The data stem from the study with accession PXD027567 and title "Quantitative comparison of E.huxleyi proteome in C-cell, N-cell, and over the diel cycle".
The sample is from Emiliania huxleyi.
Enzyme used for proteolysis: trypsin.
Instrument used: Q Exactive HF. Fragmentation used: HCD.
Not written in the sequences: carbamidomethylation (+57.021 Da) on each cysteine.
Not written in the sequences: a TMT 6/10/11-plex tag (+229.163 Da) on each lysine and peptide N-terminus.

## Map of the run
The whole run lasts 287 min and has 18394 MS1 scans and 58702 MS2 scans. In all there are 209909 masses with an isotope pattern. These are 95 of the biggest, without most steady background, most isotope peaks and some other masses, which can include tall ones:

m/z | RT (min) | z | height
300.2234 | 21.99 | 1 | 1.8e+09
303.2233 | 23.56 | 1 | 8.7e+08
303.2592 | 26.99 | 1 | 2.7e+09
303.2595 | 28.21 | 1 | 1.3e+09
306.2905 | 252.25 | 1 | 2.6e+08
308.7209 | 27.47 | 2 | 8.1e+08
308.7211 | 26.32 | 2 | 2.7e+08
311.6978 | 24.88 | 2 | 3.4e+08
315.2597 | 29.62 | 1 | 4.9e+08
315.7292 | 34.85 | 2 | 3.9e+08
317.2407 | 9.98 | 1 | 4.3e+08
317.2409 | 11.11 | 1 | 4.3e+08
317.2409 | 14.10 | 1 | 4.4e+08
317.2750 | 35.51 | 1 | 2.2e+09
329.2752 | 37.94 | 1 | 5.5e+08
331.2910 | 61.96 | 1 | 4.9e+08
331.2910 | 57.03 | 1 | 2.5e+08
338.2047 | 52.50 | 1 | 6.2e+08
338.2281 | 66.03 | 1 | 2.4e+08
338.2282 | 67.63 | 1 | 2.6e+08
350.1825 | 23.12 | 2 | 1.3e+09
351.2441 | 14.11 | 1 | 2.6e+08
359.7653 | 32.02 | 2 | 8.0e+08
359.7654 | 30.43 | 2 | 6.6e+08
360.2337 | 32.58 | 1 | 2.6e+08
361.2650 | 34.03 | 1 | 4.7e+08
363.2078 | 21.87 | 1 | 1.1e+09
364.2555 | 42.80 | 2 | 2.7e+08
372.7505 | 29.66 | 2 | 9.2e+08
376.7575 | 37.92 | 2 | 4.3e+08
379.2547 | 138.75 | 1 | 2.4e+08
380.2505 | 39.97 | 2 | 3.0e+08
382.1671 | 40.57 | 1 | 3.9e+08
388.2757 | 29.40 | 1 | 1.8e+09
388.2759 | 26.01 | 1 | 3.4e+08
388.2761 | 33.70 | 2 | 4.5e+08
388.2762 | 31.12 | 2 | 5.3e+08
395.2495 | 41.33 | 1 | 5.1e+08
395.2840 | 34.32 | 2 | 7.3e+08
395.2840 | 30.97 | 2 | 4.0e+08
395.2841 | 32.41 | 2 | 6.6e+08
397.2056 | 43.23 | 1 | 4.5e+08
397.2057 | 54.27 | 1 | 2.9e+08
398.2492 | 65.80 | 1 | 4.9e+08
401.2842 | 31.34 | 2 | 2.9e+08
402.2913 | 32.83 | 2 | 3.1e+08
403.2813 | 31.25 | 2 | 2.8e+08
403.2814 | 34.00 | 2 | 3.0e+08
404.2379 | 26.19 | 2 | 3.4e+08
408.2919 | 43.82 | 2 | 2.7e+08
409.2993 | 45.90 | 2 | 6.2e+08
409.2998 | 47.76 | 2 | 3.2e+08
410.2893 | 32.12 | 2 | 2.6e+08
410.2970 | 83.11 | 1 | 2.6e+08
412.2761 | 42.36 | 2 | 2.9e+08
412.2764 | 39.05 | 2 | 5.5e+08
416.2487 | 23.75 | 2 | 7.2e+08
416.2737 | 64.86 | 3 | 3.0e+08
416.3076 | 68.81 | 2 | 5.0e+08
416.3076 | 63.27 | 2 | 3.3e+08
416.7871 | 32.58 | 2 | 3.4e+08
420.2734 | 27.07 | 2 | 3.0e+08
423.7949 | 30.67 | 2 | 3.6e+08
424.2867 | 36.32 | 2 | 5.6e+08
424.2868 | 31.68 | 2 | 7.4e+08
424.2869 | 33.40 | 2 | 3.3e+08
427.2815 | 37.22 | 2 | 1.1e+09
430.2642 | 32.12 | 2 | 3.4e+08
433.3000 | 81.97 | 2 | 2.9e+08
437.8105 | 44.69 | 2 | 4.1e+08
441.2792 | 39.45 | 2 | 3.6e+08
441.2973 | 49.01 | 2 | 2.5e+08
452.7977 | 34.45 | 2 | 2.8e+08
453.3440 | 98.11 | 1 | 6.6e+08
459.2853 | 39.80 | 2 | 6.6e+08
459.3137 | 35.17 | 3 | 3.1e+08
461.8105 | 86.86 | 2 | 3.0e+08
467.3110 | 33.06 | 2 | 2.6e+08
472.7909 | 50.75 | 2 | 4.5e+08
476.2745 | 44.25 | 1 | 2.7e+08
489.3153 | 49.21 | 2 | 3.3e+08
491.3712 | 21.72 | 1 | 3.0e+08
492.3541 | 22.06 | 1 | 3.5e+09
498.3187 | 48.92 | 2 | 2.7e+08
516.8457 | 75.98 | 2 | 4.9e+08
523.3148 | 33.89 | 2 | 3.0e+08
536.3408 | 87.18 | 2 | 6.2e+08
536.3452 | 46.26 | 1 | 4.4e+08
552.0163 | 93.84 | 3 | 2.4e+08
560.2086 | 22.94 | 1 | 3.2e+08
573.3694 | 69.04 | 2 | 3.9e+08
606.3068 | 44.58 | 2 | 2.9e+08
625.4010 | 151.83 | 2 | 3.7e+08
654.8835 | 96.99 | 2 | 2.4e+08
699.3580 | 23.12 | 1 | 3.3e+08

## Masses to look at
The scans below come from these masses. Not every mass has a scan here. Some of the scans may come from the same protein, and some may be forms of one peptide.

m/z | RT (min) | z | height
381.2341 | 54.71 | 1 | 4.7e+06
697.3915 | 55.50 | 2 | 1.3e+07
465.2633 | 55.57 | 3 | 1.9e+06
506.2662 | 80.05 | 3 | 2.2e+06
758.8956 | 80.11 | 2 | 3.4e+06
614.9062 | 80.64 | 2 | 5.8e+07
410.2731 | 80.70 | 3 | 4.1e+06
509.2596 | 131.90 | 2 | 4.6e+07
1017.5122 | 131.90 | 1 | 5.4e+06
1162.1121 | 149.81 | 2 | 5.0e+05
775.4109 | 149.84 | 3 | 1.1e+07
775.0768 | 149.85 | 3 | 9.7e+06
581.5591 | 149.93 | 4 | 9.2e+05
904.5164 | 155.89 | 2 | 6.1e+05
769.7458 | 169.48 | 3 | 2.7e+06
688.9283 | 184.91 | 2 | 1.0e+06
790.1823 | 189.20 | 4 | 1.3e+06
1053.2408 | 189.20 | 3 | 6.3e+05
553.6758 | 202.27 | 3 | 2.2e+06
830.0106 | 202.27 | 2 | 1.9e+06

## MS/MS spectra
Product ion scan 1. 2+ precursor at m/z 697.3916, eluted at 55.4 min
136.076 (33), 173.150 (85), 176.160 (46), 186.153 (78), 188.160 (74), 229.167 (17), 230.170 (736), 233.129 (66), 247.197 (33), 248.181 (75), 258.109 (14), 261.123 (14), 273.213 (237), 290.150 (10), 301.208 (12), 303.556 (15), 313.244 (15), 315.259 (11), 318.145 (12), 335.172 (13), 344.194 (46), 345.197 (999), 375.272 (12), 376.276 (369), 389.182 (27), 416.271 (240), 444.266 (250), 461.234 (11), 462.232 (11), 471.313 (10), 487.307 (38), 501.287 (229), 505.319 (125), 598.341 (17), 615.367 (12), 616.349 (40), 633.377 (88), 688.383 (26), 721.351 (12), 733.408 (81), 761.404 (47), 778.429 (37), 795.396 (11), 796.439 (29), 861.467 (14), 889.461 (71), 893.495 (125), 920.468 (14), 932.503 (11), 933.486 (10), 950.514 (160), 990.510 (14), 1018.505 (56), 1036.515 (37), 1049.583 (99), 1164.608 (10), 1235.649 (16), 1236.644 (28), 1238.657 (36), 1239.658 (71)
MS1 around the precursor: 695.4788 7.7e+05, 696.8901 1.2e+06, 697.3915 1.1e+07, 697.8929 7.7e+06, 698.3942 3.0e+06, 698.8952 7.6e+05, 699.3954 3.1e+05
Identified fragments: {"y1": 376.276, "y2": 505.319, "y3": 633.377, "y4": 796.439, "y5": 893.495, "y6": 950.514, "y7": 1049.583, "b1": 345.197, "b2": 444.266, "b3": 501.287, "b4": 598.341, "b5": 761.404, "b6": 889.461, "b7": 1018.505, "y2-H2O": 487.307, "y3-H2O": 615.367, "y3-NH3": 616.349, "y4-H2O": 778.429, "y6-H2O": 932.503, "y6-NH3": 933.486, "a2": 416.271, "a5": 733.408, "a6": 861.467, "a7": 990.510, "prec-H2O^2": 688.383, "int PY-CO": 233.129, "int QE": 258.109, "int PY": 261.123, "int GPY": 318.145, "int PYQ": 389.182, "imm. Y": 136.076, "tag ion": 230.170}
Candidate: DVGPYQEK [99%]
Source protein: ATP synthase subunit alpha (EHUX00137_LOCUS32201, A0A6S9XZE1)

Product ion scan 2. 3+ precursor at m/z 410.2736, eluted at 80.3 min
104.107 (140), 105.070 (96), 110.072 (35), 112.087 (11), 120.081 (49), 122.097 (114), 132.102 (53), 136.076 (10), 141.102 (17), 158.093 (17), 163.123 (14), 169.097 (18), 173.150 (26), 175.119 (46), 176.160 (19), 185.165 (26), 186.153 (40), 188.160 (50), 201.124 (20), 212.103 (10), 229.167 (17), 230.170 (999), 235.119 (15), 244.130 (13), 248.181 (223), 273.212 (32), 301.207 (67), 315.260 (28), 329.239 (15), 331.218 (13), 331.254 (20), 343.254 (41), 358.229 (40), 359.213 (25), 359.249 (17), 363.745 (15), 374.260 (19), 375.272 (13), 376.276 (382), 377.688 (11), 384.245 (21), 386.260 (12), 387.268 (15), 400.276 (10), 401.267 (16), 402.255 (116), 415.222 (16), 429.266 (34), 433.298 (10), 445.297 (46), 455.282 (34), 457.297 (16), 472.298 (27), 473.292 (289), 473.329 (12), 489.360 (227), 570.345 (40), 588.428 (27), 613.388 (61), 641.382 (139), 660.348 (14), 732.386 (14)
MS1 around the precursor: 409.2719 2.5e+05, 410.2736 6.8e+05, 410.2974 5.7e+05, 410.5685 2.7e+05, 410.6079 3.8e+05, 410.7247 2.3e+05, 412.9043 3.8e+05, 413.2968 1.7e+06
Identified fragments: {"y1": 376.276, "y2": 489.360, "y3": 588.428, "b1": 301.207, "b2": 402.255, "b3": 473.292, "b4": 570.345, "b5": 641.382, "y1-NH3": 359.249, "b2-H2O": 384.245, "b3-H2O": 455.282, "a1": 273.212, "a2": 374.260, "a3": 445.297, "a5": 613.388, "tag ion": 230.170}
Candidate: ATAPAVLK [99%]
Source protein: ATP synthase subunit alpha (EHUX00137_LOCUS32201, A0A6S9XZE1)

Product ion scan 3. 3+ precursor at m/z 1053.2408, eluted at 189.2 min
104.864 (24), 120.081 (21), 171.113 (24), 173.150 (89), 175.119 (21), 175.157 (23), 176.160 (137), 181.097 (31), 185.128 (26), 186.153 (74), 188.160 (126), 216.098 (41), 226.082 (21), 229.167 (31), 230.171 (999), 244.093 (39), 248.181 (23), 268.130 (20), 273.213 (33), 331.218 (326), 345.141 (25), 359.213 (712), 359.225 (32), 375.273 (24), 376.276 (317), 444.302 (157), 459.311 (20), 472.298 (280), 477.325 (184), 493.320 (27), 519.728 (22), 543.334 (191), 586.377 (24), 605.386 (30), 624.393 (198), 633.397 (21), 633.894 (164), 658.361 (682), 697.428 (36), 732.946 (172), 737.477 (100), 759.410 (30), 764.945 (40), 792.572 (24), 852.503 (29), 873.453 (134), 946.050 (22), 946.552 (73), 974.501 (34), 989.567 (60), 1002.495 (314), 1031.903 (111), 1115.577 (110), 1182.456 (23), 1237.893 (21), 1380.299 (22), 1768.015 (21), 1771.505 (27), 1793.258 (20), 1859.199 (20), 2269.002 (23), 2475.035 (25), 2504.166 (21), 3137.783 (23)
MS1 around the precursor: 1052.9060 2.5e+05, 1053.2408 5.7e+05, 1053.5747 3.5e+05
Identified fragments: {"y1": 376.276, "y2": 477.325, "y3": 624.393, "y4": 737.477, "y5": 852.503, "y6^2": 605.386, "y9^2": 764.945, "b1": 359.213, "b2": 472.298, "b3": 543.334, "b4": 658.361, "b5": 759.410, "b6": 873.453, "b7": 1002.495, "b8": 1115.577, "y2-H2O": 459.311, "y9-CH4SO^2": 732.946, "a1": 331.218, "a2": 444.302, "a7": 974.501, "int IA": 185.128, "int TN": 216.098, "int NE-H2O": 226.082, "int NE": 244.093, "int TNE": 345.141, "int KDI": 586.377, "imm. F": 120.081, "tag ion": 230.171}
Candidate: EIADTNEISPTLDATM[Oxidation]KDIFTK with an M+1 precursor [99%]
Source protein: ATP synthase subunit alpha (EHUX00137_LOCUS32201, A0A6S9XZE1)

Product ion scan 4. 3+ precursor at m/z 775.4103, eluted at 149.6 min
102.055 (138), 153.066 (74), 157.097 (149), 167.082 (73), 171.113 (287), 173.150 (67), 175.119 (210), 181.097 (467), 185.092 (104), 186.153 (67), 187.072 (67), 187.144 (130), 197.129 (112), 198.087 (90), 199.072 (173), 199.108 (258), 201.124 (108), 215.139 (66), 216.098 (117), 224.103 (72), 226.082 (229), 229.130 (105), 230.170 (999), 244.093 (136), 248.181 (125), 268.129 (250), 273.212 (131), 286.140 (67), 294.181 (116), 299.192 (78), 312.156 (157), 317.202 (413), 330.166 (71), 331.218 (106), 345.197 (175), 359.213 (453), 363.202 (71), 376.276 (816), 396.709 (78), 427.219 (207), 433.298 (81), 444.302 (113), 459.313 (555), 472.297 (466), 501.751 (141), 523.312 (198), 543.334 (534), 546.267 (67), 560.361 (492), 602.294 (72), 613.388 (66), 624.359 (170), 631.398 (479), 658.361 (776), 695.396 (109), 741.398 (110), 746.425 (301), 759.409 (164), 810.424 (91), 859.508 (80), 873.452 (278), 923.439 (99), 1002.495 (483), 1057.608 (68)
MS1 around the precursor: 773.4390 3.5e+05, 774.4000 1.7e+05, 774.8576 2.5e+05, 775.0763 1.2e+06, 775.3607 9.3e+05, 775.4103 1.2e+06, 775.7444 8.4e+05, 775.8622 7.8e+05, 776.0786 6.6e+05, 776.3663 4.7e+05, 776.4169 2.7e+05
Identified fragments: {"y1": 376.276, "y2": 523.312, "y3": 624.359, "y4": 695.396, "y5": 810.424, "b1": 359.213, "b2": 472.297, "b3": 543.334, "b4": 658.361, "b5": 759.409, "b6": 873.452, "b7": 1002.495, "y2-CH4SO": 459.313, "y3-CH4SO": 560.361, "y4-CH4SO": 631.398, "y5-CH4SO": 746.425, "y5-H2O^2": 396.709, "y6-CH4SO": 859.508, "y8-CH4SO": 1057.608, "b5-H2O": 741.398, "a1": 331.218, "a2": 444.302, "int SPT-H2O": 268.129, "int SPT": 286.140, "int EIS-H2O": 312.156, "int EIS": 330.166, "int EISP": 427.219, "imm. E": 102.055, "tag ion": 230.170}
Candidate: EIADTNEISPTLDATM[Oxidation]K with an M+1 precursor [99%]
Source protein: ATP synthase subunit alpha (EHUX00137_LOCUS32201, A0A6S9XZE1)

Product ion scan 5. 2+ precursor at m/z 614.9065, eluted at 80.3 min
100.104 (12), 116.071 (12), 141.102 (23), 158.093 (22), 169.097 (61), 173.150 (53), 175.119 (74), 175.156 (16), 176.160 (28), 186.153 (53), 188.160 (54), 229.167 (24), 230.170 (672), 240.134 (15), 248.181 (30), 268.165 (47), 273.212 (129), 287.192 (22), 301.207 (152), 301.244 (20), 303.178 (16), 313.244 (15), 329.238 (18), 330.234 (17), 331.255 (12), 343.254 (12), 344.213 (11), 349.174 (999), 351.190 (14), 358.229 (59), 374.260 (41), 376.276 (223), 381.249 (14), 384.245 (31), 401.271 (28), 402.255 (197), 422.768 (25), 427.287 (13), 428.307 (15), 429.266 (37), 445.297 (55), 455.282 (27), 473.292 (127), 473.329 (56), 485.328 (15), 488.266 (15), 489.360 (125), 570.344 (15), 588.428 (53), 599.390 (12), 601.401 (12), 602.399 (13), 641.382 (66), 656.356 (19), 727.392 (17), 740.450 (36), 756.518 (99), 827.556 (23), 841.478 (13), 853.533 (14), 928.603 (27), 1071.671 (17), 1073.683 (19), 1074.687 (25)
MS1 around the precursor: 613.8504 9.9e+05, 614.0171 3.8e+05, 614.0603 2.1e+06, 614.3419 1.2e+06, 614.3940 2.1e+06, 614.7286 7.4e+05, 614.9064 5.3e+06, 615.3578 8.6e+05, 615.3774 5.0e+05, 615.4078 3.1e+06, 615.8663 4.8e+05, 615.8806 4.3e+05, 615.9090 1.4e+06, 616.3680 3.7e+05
Same neutral mass as scan 2, at another charge and at about the same time. Recurring here: scan 2's b1, b2, b3, b4, b5, y1, y2 and y3.
Identified fragments: {"y1": 376.276, "y2": 489.360, "y3": 588.428, "y4^2": 330.234, "y5": 756.518, "y6": 827.556, "y7": 928.603, "b1": 301.207, "b2": 402.255, "b3": 473.292, "b4": 570.344, "b5": 641.382, "b6": 740.450, "b7": 853.533, "b2-H2O": 384.245, "b3-H2O": 455.282, "a1": 273.212, "a2": 374.260, "a3": 445.297, "int APA": 240.134, "int PAV": 268.165, "int PAVL": 381.249, "tag ion": 230.170}
Candidate: ATAPAVLK [99%]
Source protein: ATP synthase subunit alpha (EHUX00137_LOCUS32201, A0A6S9XZE1)

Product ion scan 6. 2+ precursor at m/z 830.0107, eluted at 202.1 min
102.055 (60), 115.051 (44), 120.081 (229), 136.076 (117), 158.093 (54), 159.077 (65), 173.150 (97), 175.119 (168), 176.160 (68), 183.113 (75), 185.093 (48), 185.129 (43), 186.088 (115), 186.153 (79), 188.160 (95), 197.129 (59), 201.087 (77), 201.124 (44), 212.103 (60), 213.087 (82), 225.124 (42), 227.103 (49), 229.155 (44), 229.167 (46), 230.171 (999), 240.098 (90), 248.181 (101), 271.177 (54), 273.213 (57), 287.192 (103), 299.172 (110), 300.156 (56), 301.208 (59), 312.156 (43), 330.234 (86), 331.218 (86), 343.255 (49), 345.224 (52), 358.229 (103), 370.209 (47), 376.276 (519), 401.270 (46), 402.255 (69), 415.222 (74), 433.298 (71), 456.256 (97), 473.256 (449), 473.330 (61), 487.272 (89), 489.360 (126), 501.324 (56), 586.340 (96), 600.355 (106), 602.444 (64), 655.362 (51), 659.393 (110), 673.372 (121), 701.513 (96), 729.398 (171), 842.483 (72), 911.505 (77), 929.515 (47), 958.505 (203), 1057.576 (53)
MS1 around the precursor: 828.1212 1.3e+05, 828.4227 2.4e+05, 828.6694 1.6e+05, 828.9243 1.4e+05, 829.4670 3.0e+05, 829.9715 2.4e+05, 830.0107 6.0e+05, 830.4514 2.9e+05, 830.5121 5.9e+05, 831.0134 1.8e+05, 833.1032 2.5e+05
Identified fragments: {"y1": 376.276, "y2": 489.360, "y3": 602.444, "y4": 701.513, "b1": 287.192, "b2": 358.229, "b3": 473.256, "b4": 586.340, "b5": 673.372, "b8": 958.505, "b9": 1057.576, "b5-H2O": 655.362, "a2": 330.234, "int ADL": 300.156, "tag ion": 230.171}
Candidate: GADLSLGDVLLK [99%]
Source protein: Putative formate/nitrite transporter (NAR4, R1F069)

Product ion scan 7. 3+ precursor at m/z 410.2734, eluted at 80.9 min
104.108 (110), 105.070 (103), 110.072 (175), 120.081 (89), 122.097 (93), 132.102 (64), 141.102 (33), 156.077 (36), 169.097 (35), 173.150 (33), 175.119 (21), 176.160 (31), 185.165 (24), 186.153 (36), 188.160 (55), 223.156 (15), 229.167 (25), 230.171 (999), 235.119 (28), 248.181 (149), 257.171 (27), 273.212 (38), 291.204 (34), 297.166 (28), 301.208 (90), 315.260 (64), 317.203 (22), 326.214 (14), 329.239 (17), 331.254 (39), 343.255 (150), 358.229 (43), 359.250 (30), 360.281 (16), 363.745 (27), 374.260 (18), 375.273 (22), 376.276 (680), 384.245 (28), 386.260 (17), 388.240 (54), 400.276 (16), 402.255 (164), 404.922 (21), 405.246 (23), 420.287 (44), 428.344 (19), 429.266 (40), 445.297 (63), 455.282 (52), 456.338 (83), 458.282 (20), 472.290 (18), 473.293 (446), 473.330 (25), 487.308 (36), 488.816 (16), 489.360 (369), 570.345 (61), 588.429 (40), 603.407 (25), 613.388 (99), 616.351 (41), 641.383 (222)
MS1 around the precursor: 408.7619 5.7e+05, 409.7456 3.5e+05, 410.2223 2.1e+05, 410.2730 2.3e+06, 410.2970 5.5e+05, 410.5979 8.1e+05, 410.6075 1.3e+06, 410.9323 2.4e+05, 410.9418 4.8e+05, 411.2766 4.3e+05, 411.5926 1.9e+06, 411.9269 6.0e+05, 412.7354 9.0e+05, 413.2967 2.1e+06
Same neutral mass as scan 5, at another charge. Recurring here: that scan's b1, b2, b3, b4, b5, y1, y2 and y3.
Identified fragments: {"y1": 376.276, "y2": 489.360, "y3": 588.429, "b1": 301.208, "b2": 402.255, "b3": 473.293, "b4": 570.345, "b5": 641.383, "y1-NH3": 359.250, "b2-H2O": 384.245, "b3-H2O": 455.282, "a1": 273.212, "a2": 374.260, "a3": 445.297, "a5": 613.388, "int AP-CO": 141.102, "int AP": 169.097, "tag ion": 230.171}
Candidate: ATAPAVLK [99%]
Source protein: ATP synthase subunit alpha (EHUX00137_LOCUS32201, A0A6S9XZE1)

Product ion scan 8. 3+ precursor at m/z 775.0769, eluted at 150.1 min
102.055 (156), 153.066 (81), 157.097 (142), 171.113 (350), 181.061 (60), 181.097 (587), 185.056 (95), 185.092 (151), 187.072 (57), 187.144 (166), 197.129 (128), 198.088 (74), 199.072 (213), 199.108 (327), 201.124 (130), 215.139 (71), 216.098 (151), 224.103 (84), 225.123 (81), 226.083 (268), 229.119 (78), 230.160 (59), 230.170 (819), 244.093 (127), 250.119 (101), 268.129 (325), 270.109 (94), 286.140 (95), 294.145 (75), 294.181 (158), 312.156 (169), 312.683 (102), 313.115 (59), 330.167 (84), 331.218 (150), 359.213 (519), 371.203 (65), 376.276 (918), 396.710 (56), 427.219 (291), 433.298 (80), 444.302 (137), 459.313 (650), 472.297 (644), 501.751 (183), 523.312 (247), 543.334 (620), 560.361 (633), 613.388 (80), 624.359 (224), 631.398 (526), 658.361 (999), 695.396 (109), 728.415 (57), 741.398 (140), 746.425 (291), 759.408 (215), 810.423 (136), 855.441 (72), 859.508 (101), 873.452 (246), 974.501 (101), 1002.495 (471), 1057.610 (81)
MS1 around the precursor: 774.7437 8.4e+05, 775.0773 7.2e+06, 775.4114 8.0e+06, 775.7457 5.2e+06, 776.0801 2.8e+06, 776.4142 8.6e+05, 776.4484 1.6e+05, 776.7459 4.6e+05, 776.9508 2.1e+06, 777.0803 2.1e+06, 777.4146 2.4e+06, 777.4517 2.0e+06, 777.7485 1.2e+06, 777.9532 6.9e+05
Identified fragments: {"y1": 376.276, "y2": 523.312, "y3": 624.359, "y3^2": 312.683, "y4": 695.396, "y5": 810.423, "b1": 359.213, "b2": 472.297, "b3": 543.334, "b4": 658.361, "b5": 759.408, "b6": 873.452, "b7": 1002.495, "y2-CH4SO": 459.313, "y3-CH4SO": 560.361, "y4-CH4SO": 631.398, "y5-CH4SO": 746.425, "y5-H2O^2": 396.710, "y6-CH4SO": 859.508, "y8-CH4SO": 1057.610, "y16-NH3^2": 974.501, "b5-H2O": 741.398, "b6-H2O": 855.441, "a1": 331.218, "a2": 444.302, "int SP-CO": 157.097, "int PT-CO": 171.113, "int PT-H2O": 181.097, "int SP": 185.092, "int AD": 187.072, "int TL-CO": 187.144, "int TL-H2O": 197.129, "int TN-H2O": 198.088, "int PT": 199.108, "int IS": 201.124, "int TL": 215.139, "int TN": 216.098, "int NE-H2O": 226.083, "int LD": 229.119, "int NE": 244.093, "int SPT-H2O": 268.129, "int SPT": 286.140, "int EIS-H2O": 312.156, "int EIS": 330.167, "int EISP": 427.219, "imm. E": 102.055, "tag ion": 230.170}
Candidate: EIADTNEISPTLDATM[Oxidation]K [99%]
Source protein: ATP synthase subunit alpha (EHUX00137_LOCUS32201, A0A6S9XZE1)

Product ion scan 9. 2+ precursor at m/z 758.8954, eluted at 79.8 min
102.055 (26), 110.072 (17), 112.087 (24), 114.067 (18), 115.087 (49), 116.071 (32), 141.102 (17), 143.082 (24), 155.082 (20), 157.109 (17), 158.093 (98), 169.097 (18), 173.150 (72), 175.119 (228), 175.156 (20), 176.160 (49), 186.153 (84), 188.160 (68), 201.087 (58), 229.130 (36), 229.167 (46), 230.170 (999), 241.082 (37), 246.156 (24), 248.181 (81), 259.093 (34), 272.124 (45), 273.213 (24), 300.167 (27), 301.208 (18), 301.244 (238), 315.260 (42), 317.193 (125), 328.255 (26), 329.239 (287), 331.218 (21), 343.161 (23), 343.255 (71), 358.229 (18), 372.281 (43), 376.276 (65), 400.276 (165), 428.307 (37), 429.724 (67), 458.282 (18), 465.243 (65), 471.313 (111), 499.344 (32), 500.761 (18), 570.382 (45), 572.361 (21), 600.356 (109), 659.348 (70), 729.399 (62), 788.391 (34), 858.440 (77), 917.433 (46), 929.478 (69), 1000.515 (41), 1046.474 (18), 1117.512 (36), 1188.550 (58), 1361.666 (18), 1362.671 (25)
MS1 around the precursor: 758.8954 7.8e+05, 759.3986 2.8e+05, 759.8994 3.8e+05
Identified fragments: {"y1": 175.119, "y2": 246.156, "y3": 317.193, "y7": 659.348, "y8": 788.391, "y9": 917.433, "y10": 1046.474, "y11": 1117.512, "y12": 1188.550, "b1": 329.239, "b2": 400.276, "b3": 471.313, "b4": 600.356, "b5": 729.399, "b6": 858.440, "b7": 929.478, "b8": 1000.515, "y1-H2O": 157.109, "y1-NH3": 158.093, "y2-NH3": 229.130, "y3-NH3": 300.167, "a1": 301.244, "a2": 372.281, "a4": 572.361, "int AA-CO": 115.087, "int AA": 143.082, "int AE": 201.087, "int EE-H2O": 241.082, "int EE": 259.093, "int AAE": 272.124, "int EAAA": 343.161, "imm. E": 102.055, "imm. R-NH3": 112.087, "tag ion": 230.170}
Candidate: VAAEEEAAAEAAR [99%]
Source protein: Uncharacterized protein (EMIHUDRAFT_103666, R1BVP6)

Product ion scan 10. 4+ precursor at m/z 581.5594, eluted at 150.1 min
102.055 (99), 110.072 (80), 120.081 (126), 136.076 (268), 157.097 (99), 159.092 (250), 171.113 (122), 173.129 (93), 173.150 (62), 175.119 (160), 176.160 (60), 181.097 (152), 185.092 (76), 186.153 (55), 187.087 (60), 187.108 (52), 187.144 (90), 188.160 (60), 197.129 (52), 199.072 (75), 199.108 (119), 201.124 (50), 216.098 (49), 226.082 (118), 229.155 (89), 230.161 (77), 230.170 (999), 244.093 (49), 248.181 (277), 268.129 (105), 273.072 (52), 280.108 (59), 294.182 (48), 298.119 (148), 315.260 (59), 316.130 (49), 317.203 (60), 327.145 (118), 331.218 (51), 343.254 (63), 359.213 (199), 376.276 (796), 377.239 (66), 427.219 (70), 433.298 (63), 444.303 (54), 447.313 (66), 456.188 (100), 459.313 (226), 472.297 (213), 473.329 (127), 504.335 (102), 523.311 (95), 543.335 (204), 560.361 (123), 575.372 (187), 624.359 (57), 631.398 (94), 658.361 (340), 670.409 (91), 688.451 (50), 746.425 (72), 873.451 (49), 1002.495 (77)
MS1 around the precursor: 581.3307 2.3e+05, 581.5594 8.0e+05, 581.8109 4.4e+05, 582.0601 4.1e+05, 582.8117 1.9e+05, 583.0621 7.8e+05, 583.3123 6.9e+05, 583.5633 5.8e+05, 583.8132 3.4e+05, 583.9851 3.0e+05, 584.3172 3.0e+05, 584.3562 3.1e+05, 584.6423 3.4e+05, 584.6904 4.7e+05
The same neutral mass as scan 8, at another charge and at about the same time. The peaks in common include that scan's b2, b3, b4, b6, b7, y1, y2 and y3.
Identified fragments: {"y1": 376.276, "y2": 523.311, "y3": 624.359, "b1": 359.213, "b2": 472.297, "b3": 543.335, "b4": 658.361, "b6": 873.451, "b7": 1002.495, "y2-CH4SO": 459.313, "y3-CH4SO": 560.361, "y4-CH4SO": 631.398, "y5-CH4SO": 746.425, "a1": 331.218, "a2": 444.303, "int EISP": 427.219, "imm. E": 102.055, "tag ion": 230.170}
Candidate: EIADTNEISPTLDATM[Oxidation]K [99%]
Source protein: ATP synthase subunit alpha (EHUX00137_LOCUS32201, A0A6S9XZE1)

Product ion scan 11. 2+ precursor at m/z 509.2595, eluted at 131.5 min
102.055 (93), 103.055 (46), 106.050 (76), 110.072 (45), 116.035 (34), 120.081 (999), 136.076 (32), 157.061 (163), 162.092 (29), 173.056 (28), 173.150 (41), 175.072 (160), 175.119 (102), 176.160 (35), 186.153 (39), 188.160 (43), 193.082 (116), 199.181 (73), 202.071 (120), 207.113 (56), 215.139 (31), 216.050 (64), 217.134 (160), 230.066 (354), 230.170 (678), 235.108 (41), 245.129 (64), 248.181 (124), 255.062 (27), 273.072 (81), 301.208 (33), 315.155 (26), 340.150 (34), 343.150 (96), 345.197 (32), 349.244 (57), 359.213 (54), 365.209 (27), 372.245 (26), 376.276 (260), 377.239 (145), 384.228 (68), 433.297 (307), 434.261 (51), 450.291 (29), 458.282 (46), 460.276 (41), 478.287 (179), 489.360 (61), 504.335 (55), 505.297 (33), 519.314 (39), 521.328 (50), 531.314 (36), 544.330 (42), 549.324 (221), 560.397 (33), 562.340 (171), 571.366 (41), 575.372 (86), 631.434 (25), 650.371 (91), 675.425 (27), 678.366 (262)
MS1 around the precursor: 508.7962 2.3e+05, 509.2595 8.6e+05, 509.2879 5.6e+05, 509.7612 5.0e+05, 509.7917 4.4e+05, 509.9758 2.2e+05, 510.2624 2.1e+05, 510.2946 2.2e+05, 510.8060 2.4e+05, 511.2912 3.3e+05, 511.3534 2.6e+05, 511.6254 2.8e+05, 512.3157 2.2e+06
Identified fragments: {"y1": 106.050, "y2": 193.082, "y3": 340.150, "b1": 377.239, "b2": 478.287, "b3": 549.324, "b4": 678.366, "y2-H2O": 175.072, "b2-H2O": 460.276, "b3-H2O": 531.314, "a1": 349.244, "a2": 450.291, "a3": 521.328, "a4": 650.371, "imm. E": 102.055, "imm. F": 120.081, "tag ion": 230.170}
Candidate: FTAEFSS [98%]
Source protein: ATP synthase subunit alpha (EHUX00137_LOCUS32201, A0A6S9XZE1)

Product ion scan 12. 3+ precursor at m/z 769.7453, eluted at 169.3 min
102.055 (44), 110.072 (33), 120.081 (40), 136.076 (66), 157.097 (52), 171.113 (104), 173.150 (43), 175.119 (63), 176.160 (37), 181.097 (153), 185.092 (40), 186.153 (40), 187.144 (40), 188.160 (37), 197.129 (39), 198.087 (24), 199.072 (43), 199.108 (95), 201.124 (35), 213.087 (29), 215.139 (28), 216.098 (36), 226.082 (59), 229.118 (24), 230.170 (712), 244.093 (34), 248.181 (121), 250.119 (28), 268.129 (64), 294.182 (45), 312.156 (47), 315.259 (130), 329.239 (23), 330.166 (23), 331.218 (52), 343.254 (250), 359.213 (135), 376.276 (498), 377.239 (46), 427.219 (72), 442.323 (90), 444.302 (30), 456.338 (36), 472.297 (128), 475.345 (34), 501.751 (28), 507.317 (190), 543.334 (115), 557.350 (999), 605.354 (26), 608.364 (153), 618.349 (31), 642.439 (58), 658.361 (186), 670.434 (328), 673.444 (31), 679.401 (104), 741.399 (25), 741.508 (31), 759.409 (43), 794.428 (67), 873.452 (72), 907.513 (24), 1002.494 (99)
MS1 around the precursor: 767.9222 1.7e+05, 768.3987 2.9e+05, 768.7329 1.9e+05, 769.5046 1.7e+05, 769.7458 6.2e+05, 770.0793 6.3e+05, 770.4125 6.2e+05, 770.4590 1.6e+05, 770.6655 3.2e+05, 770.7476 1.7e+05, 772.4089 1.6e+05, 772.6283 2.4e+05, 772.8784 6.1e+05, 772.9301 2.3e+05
Relative to scan 10, this peptide measures about 15.99 Da lighter. Recurring here: scan 10's b1, b2, b3, b4, b6, b7 and y1. Shifted by that mass: that scan's y2 to 507.317, y3 to 608.364.
Identified fragments: {"y1": 376.276, "y2": 507.317, "y3": 608.364, "y4": 679.401, "y5": 794.428, "y6": 907.513, "b1": 359.213, "b2": 472.297, "b3": 543.334, "b4": 658.361, "b5": 759.409, "b6": 873.452, "b7": 1002.494, "b5-H2O": 741.399, "a1": 331.218, "a2": 444.302, "int EIS-H2O": 312.156, "int EIS": 330.166, "int EISP": 427.219, "imm. E": 102.055, "tag ion": 230.170}
Candidate: EIADTNEISPTLDATMK [99%]
Source protein: ATP synthase subunit alpha (EHUX00137_LOCUS32201, A0A6S9XZE1)

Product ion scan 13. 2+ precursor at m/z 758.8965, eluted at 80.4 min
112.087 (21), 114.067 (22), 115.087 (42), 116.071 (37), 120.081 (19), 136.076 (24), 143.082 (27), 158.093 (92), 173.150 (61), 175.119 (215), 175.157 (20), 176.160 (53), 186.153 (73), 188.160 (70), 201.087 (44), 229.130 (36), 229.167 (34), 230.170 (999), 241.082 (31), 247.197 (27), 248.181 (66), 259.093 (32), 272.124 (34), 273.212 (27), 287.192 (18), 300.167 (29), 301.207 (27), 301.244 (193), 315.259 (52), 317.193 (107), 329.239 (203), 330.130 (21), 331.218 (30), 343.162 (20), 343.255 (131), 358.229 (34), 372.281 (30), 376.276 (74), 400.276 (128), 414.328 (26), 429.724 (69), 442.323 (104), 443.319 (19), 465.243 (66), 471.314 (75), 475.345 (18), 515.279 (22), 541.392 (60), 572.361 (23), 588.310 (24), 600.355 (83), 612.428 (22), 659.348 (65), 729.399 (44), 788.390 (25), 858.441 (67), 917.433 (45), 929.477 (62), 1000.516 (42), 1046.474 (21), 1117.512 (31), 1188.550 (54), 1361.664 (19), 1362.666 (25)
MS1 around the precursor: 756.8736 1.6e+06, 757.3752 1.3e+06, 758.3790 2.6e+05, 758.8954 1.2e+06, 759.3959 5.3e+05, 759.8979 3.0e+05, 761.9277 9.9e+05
Same precursor as scan 9. The peaks in common include that scan's y1, y3, y7, y8, y9, y10, y11 and y12.
Identified fragments: {"y1": 175.119, "y3": 317.193, "y6": 588.310, "y7": 659.348, "y8": 788.390, "y9": 917.433, "y10": 1046.474, "y11": 1117.512, "y12": 1188.550, "b1": 329.239, "b2": 400.276, "b3": 471.314, "b4": 600.355, "b5": 729.399, "b6": 858.441, "b7": 929.477, "b8": 1000.516, "y1-NH3": 158.093, "y2-NH3": 229.130, "y3-NH3": 300.167, "a1": 301.244, "a2": 372.281, "a3": 443.319, "a4": 572.361, "int AAE": 272.124, "int AEE": 330.130, "int EAAA": 343.162, "imm. R-NH3": 112.087, "tag ion": 230.170}
Candidate: VAAEEEAAAEAAR [99%]
Source protein: Uncharacterized protein (EMIHUDRAFT_103666, R1BVP6)

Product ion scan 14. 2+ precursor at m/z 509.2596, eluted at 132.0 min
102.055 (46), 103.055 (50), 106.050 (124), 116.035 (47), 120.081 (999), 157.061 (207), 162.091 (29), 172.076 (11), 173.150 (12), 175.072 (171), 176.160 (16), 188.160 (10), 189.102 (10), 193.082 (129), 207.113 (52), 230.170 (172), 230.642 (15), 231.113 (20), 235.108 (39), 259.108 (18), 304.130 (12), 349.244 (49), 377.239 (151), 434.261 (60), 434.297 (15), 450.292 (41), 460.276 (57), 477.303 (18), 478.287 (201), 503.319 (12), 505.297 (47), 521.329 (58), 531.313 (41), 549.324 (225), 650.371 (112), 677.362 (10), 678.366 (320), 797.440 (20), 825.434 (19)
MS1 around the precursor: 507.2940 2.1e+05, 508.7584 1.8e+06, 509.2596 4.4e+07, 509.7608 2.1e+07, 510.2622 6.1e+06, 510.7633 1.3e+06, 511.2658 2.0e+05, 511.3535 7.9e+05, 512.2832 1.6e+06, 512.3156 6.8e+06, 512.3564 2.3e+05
The same precursor as scan 11. Recurring here: scan 11's b1, b2, b3, b4, y1 and y2.
Identified fragments: {"y1": 106.050, "y2": 193.082, "b1": 377.239, "b2": 478.287, "b3": 549.324, "b4": 678.366, "b5": 825.434, "y2-H2O": 175.072, "b2-H2O": 460.276, "b3-H2O": 531.313, "a1": 349.244, "a2": 450.292, "a3": 521.329, "a4": 650.371, "a5": 797.440, "int FS-CO": 207.113, "int FS": 235.108, "imm. E": 102.055, "imm. F": 120.081, "tag ion": 230.170}
Candidate: FTAEFSS [99%]
Source protein: ATP synthase subunit alpha (EHUX00137_LOCUS32201, A0A6S9XZE1)

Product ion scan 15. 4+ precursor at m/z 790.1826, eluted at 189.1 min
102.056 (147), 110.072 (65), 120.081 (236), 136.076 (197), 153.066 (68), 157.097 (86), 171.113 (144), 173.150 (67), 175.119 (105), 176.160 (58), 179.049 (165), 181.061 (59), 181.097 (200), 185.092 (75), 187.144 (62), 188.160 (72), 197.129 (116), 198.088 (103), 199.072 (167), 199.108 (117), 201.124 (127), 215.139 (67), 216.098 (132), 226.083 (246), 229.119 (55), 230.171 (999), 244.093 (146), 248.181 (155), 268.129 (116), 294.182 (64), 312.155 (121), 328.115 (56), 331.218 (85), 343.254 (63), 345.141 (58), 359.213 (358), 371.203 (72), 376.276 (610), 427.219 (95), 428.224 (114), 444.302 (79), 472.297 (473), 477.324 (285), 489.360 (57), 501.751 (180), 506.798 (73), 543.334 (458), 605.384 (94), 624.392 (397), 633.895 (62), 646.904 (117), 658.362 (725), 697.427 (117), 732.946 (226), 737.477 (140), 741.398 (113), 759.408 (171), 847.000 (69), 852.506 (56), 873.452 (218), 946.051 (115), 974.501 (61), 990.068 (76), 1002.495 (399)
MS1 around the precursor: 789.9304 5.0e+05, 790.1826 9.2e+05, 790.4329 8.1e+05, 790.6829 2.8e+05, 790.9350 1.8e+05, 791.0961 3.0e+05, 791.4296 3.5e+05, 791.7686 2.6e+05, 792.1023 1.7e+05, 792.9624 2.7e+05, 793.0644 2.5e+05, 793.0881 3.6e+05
Identified fragments: {"y1": 376.276, "y2": 477.324, "y3": 624.392, "y4": 737.477, "y5": 852.506, "y6^2": 605.384, "b1": 359.213, "b2": 472.297, "b3": 543.334, "b4": 658.362, "b5": 759.408, "b6": 873.452, "b7": 1002.495, "b5-H2O": 741.398, "a1": 331.218, "a2": 444.302, "a7": 974.501, "int SP-CO": 157.097, "int PT-CO": 171.113, "int PT-H2O": 181.097, "int SP": 185.092, "int TL-CO": 187.144, "int TL-H2O": 197.129, "int TN-H2O": 198.088, "int PT": 199.108, "int IS": 201.124, "int TL": 215.139, "int TN": 216.098, "int NE-H2O": 226.083, "int LD": 229.119, "int NE": 244.093, "int TNE": 345.141, "int EISP": 427.219, "imm. E": 102.056, "imm. F": 120.081, "tag ion": 230.171}
Candidate: EIADTNEISPTLDATM[Oxidation]KDIFTK with an M+1 precursor [95%]
Source protein: ATP synthase subunit alpha (EHUX00137_LOCUS32201, A0A6S9XZE1)

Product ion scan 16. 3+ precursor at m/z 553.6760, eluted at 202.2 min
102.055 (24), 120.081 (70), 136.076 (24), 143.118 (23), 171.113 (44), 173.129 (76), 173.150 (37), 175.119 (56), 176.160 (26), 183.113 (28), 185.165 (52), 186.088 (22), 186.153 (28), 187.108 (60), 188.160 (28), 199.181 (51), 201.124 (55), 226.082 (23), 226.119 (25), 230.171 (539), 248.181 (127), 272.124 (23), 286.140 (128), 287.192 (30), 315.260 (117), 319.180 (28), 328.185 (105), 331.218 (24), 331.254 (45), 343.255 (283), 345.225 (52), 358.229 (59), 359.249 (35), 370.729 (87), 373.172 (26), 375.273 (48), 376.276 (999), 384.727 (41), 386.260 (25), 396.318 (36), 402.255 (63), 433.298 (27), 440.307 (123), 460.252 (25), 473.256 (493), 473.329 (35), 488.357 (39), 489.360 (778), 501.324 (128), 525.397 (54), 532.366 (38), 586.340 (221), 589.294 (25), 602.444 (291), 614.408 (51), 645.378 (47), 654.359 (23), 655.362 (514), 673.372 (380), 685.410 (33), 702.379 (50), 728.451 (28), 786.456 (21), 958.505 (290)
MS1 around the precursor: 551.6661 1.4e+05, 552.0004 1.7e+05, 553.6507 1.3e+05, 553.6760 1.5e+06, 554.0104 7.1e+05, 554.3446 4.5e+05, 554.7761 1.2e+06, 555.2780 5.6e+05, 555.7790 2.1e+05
Same neutral mass as scan 6, at another charge and at about the same time. Shared peaks include scan 6's b2, b3, b4, b5, b8, y1, y2 and y3.
Identified fragments: {"y1": 376.276, "y2": 489.360, "y3": 602.444, "b1": 287.192, "b2": 358.229, "b3": 473.256, "b4": 586.340, "b5": 673.372, "b6": 786.456, "b8": 958.505, "y1-NH3": 359.249, "b5-H2O": 655.362, "a5": 645.378, "int LG-CO": 143.118, "int LG": 171.113, "int LS-CO": 173.129, "int LS-H2O": 183.113, "int LS": 201.124, "int GDV": 272.124, "int LGD": 286.140, "int DVL": 328.185, "int SLGD": 373.172, "tag ion": 230.171}
Candidate: GADLSLGDVLLK [99%]
Source protein: Putative formate/nitrite transporter (NAR4, R1F069)

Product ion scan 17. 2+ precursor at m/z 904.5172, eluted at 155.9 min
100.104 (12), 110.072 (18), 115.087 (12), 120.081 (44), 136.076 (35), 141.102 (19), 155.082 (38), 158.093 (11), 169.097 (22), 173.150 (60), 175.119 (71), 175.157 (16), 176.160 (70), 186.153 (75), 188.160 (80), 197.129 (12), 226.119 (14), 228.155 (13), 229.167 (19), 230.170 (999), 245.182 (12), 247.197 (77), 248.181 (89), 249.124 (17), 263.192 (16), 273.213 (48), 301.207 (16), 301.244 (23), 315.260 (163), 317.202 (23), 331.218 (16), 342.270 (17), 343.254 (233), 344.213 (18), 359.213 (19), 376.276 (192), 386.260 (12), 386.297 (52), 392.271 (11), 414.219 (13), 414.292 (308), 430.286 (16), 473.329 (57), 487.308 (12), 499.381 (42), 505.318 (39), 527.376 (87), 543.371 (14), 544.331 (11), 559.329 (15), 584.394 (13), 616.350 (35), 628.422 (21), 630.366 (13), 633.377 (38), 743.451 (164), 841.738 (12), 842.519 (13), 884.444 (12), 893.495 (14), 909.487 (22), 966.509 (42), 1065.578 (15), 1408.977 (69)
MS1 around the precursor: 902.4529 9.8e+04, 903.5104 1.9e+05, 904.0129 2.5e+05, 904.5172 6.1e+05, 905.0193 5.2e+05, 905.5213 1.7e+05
Compared with scan 1, the neutral mass is about 414.25 Da heavier. Shared peaks include that scan's y1, y2 and y3.
Identified fragments: {"y1": 376.276, "y2": 505.318, "y3": 633.377, "y5": 909.487, "y6": 966.509, "y7": 1065.578, "b1": 343.254, "b2": 414.292, "b3": 527.376, "b4": 628.422, "b5": 743.451, "b6": 842.519, "y2-H2O": 487.308, "y3-NH3": 616.350, "a1": 315.260, "a2": 386.297, "a3": 499.381, "imm. Y": 136.076, "tag ion": 230.170}
Candidate: LAITDVGP[Oxidation]YQEK [70%]; or none of these [30%]
Source protein: ATP synthase subunit alpha (EHUX00137_LOCUS32201, A0A6S9XZE1), if the peptide is right

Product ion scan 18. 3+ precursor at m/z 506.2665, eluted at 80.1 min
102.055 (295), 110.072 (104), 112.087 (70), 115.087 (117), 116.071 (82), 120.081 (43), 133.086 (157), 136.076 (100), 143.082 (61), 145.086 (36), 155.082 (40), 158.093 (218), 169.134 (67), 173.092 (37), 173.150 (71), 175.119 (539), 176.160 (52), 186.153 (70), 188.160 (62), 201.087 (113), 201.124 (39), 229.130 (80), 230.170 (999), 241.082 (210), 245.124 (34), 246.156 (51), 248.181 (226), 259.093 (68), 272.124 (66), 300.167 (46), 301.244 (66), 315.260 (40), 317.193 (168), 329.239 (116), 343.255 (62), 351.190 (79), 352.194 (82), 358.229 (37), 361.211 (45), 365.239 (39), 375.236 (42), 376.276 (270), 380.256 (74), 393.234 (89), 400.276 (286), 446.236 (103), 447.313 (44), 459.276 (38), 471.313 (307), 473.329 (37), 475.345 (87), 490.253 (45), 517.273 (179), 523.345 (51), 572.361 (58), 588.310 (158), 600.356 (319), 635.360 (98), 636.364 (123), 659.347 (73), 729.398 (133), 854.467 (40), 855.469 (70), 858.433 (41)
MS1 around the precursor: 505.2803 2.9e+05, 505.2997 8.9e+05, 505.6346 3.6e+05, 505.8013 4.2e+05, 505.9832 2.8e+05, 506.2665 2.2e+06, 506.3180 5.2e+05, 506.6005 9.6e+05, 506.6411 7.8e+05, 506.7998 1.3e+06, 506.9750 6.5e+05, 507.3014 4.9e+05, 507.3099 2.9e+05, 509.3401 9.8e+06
The same neutral mass as scan 13, in a different charge state and at about the same time. Recurring here: scan 13's b2, b3, b4, b5, y1, y3, y6 and y7.
Identified fragments: {"y1": 175.119, "y2": 246.156, "y3": 317.193, "y4": 446.236, "y5": 517.273, "y6": 588.310, "y7": 659.347, "b1": 329.239, "b2": 400.276, "b3": 471.313, "b4": 600.356, "b5": 729.398, "y1-NH3": 158.093, "y2-NH3": 229.130, "y3-NH3": 300.167, "a1": 301.244, "a4": 572.361, "int AAE": 272.124, "imm. E": 102.055, "imm. R-NH3": 112.087, "tag ion": 230.170}
Candidate: VAAEEEAAAEAAR [99%]
Source protein: Uncharacterized protein (EMIHUDRAFT_103666, R1BVP6)

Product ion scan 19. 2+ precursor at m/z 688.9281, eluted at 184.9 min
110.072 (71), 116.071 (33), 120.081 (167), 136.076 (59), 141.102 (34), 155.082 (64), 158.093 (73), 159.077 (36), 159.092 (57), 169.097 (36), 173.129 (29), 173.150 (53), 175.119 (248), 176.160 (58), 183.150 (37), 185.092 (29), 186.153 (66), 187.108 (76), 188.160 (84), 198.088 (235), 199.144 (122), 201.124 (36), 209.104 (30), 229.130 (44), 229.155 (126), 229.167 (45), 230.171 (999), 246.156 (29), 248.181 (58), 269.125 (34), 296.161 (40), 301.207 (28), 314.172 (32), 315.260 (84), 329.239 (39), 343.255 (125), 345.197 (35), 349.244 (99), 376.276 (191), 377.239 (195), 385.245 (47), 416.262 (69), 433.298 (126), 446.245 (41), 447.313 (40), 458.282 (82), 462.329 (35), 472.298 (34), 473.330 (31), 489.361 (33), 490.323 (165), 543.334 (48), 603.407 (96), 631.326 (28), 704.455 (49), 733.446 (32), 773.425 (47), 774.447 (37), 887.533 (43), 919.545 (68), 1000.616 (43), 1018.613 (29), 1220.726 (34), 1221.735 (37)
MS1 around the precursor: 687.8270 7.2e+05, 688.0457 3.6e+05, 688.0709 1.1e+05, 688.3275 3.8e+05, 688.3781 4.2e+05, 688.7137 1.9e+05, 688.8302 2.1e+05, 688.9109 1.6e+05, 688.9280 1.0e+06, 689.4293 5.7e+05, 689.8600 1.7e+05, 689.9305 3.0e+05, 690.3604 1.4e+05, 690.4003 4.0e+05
Identified fragments: {"y1": 175.119, "y2": 246.156, "y7": 774.447, "y8": 887.533, "y9": 1000.616, "b1": 377.239, "b2": 490.323, "b3": 603.407, "b4": 704.455, "b6": 919.545, "b7": 1018.613, "y1-NH3": 158.093, "y2-NH3": 229.130, "a1": 349.244, "a2": 462.329, "imm. F": 120.081, "tag ion": 230.171}
Candidate: FLITTNVLAR [99%]
Source protein: Helicase C-terminal domain-containing protein (EMIHUDRAFT_352664, R1EZY4)

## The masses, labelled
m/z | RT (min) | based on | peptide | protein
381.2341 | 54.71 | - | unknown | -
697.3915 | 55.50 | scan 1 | DVGPYQEK | ATP synthase subunit alpha (A0A6S9XZE1)
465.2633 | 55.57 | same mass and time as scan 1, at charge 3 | DVGPYQEK | ATP synthase subunit alpha (A0A6S9XZE1)
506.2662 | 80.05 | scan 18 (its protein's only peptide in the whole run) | VAAEEEAAAEAAR | Uncharacterized protein (R1BVP6) (rests on one peptide)
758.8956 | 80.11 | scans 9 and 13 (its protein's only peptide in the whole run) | VAAEEEAAAEAAR | Uncharacterized protein (R1BVP6) (rests on one peptide)
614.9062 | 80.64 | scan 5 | ATAPAVLK | ATP synthase subunit alpha (A0A6S9XZE1)
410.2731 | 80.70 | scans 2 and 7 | ATAPAVLK | ATP synthase subunit alpha (A0A6S9XZE1)
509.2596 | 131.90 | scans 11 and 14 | FTAEFSS | ATP synthase subunit alpha (A0A6S9XZE1)
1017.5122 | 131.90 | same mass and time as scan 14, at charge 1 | FTAEFSS | ATP synthase subunit alpha (A0A6S9XZE1)
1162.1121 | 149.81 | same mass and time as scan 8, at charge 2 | EIADTNEISPTLDATM[Oxidation]K | ATP synthase subunit alpha (A0A6S9XZE1)
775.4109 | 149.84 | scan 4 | EIADTNEISPTLDATM[Oxidation]K with an M+1 precursor | ATP synthase subunit alpha (A0A6S9XZE1)
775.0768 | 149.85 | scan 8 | EIADTNEISPTLDATM[Oxidation]K | ATP synthase subunit alpha (A0A6S9XZE1)
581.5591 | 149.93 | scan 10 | EIADTNEISPTLDATM[Oxidation]K | ATP synthase subunit alpha (A0A6S9XZE1)
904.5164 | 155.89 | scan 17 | LAITDVGP[Oxidation]YQEK (uncertain) | ATP synthase subunit alpha (A0A6S9XZE1), if the peptide is right
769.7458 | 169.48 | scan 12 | EIADTNEISPTLDATMK | ATP synthase subunit alpha (A0A6S9XZE1)
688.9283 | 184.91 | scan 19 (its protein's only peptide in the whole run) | FLITTNVLAR | Helicase C-terminal domain-containing protein (R1EZY4) (rests on one peptide)
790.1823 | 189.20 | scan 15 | EIADTNEISPTLDATM[Oxidation]KDIFTK with an M+1 precursor | ATP synthase subunit alpha (A0A6S9XZE1)
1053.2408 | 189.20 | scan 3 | EIADTNEISPTLDATM[Oxidation]KDIFTK with an M+1 precursor | ATP synthase subunit alpha (A0A6S9XZE1)
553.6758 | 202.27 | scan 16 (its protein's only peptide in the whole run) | GADLSLGDVLLK | NAR4 (rests on one peptide)
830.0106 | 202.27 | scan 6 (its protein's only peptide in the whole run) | GADLSLGDVLLK | NAR4 (rests on one peptide)

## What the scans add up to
- Scans 1, 2, 3, 4, 5, 7, 8, 10, 11, 12, 14 and 15: 5 peptides of ATP synthase subunit alpha (EHUX00137_LOCUS32201, A0A6S9XZE1). These scans cover residues 494-501 and 508-544 of its 544 residues. Scan 17 may belong here too.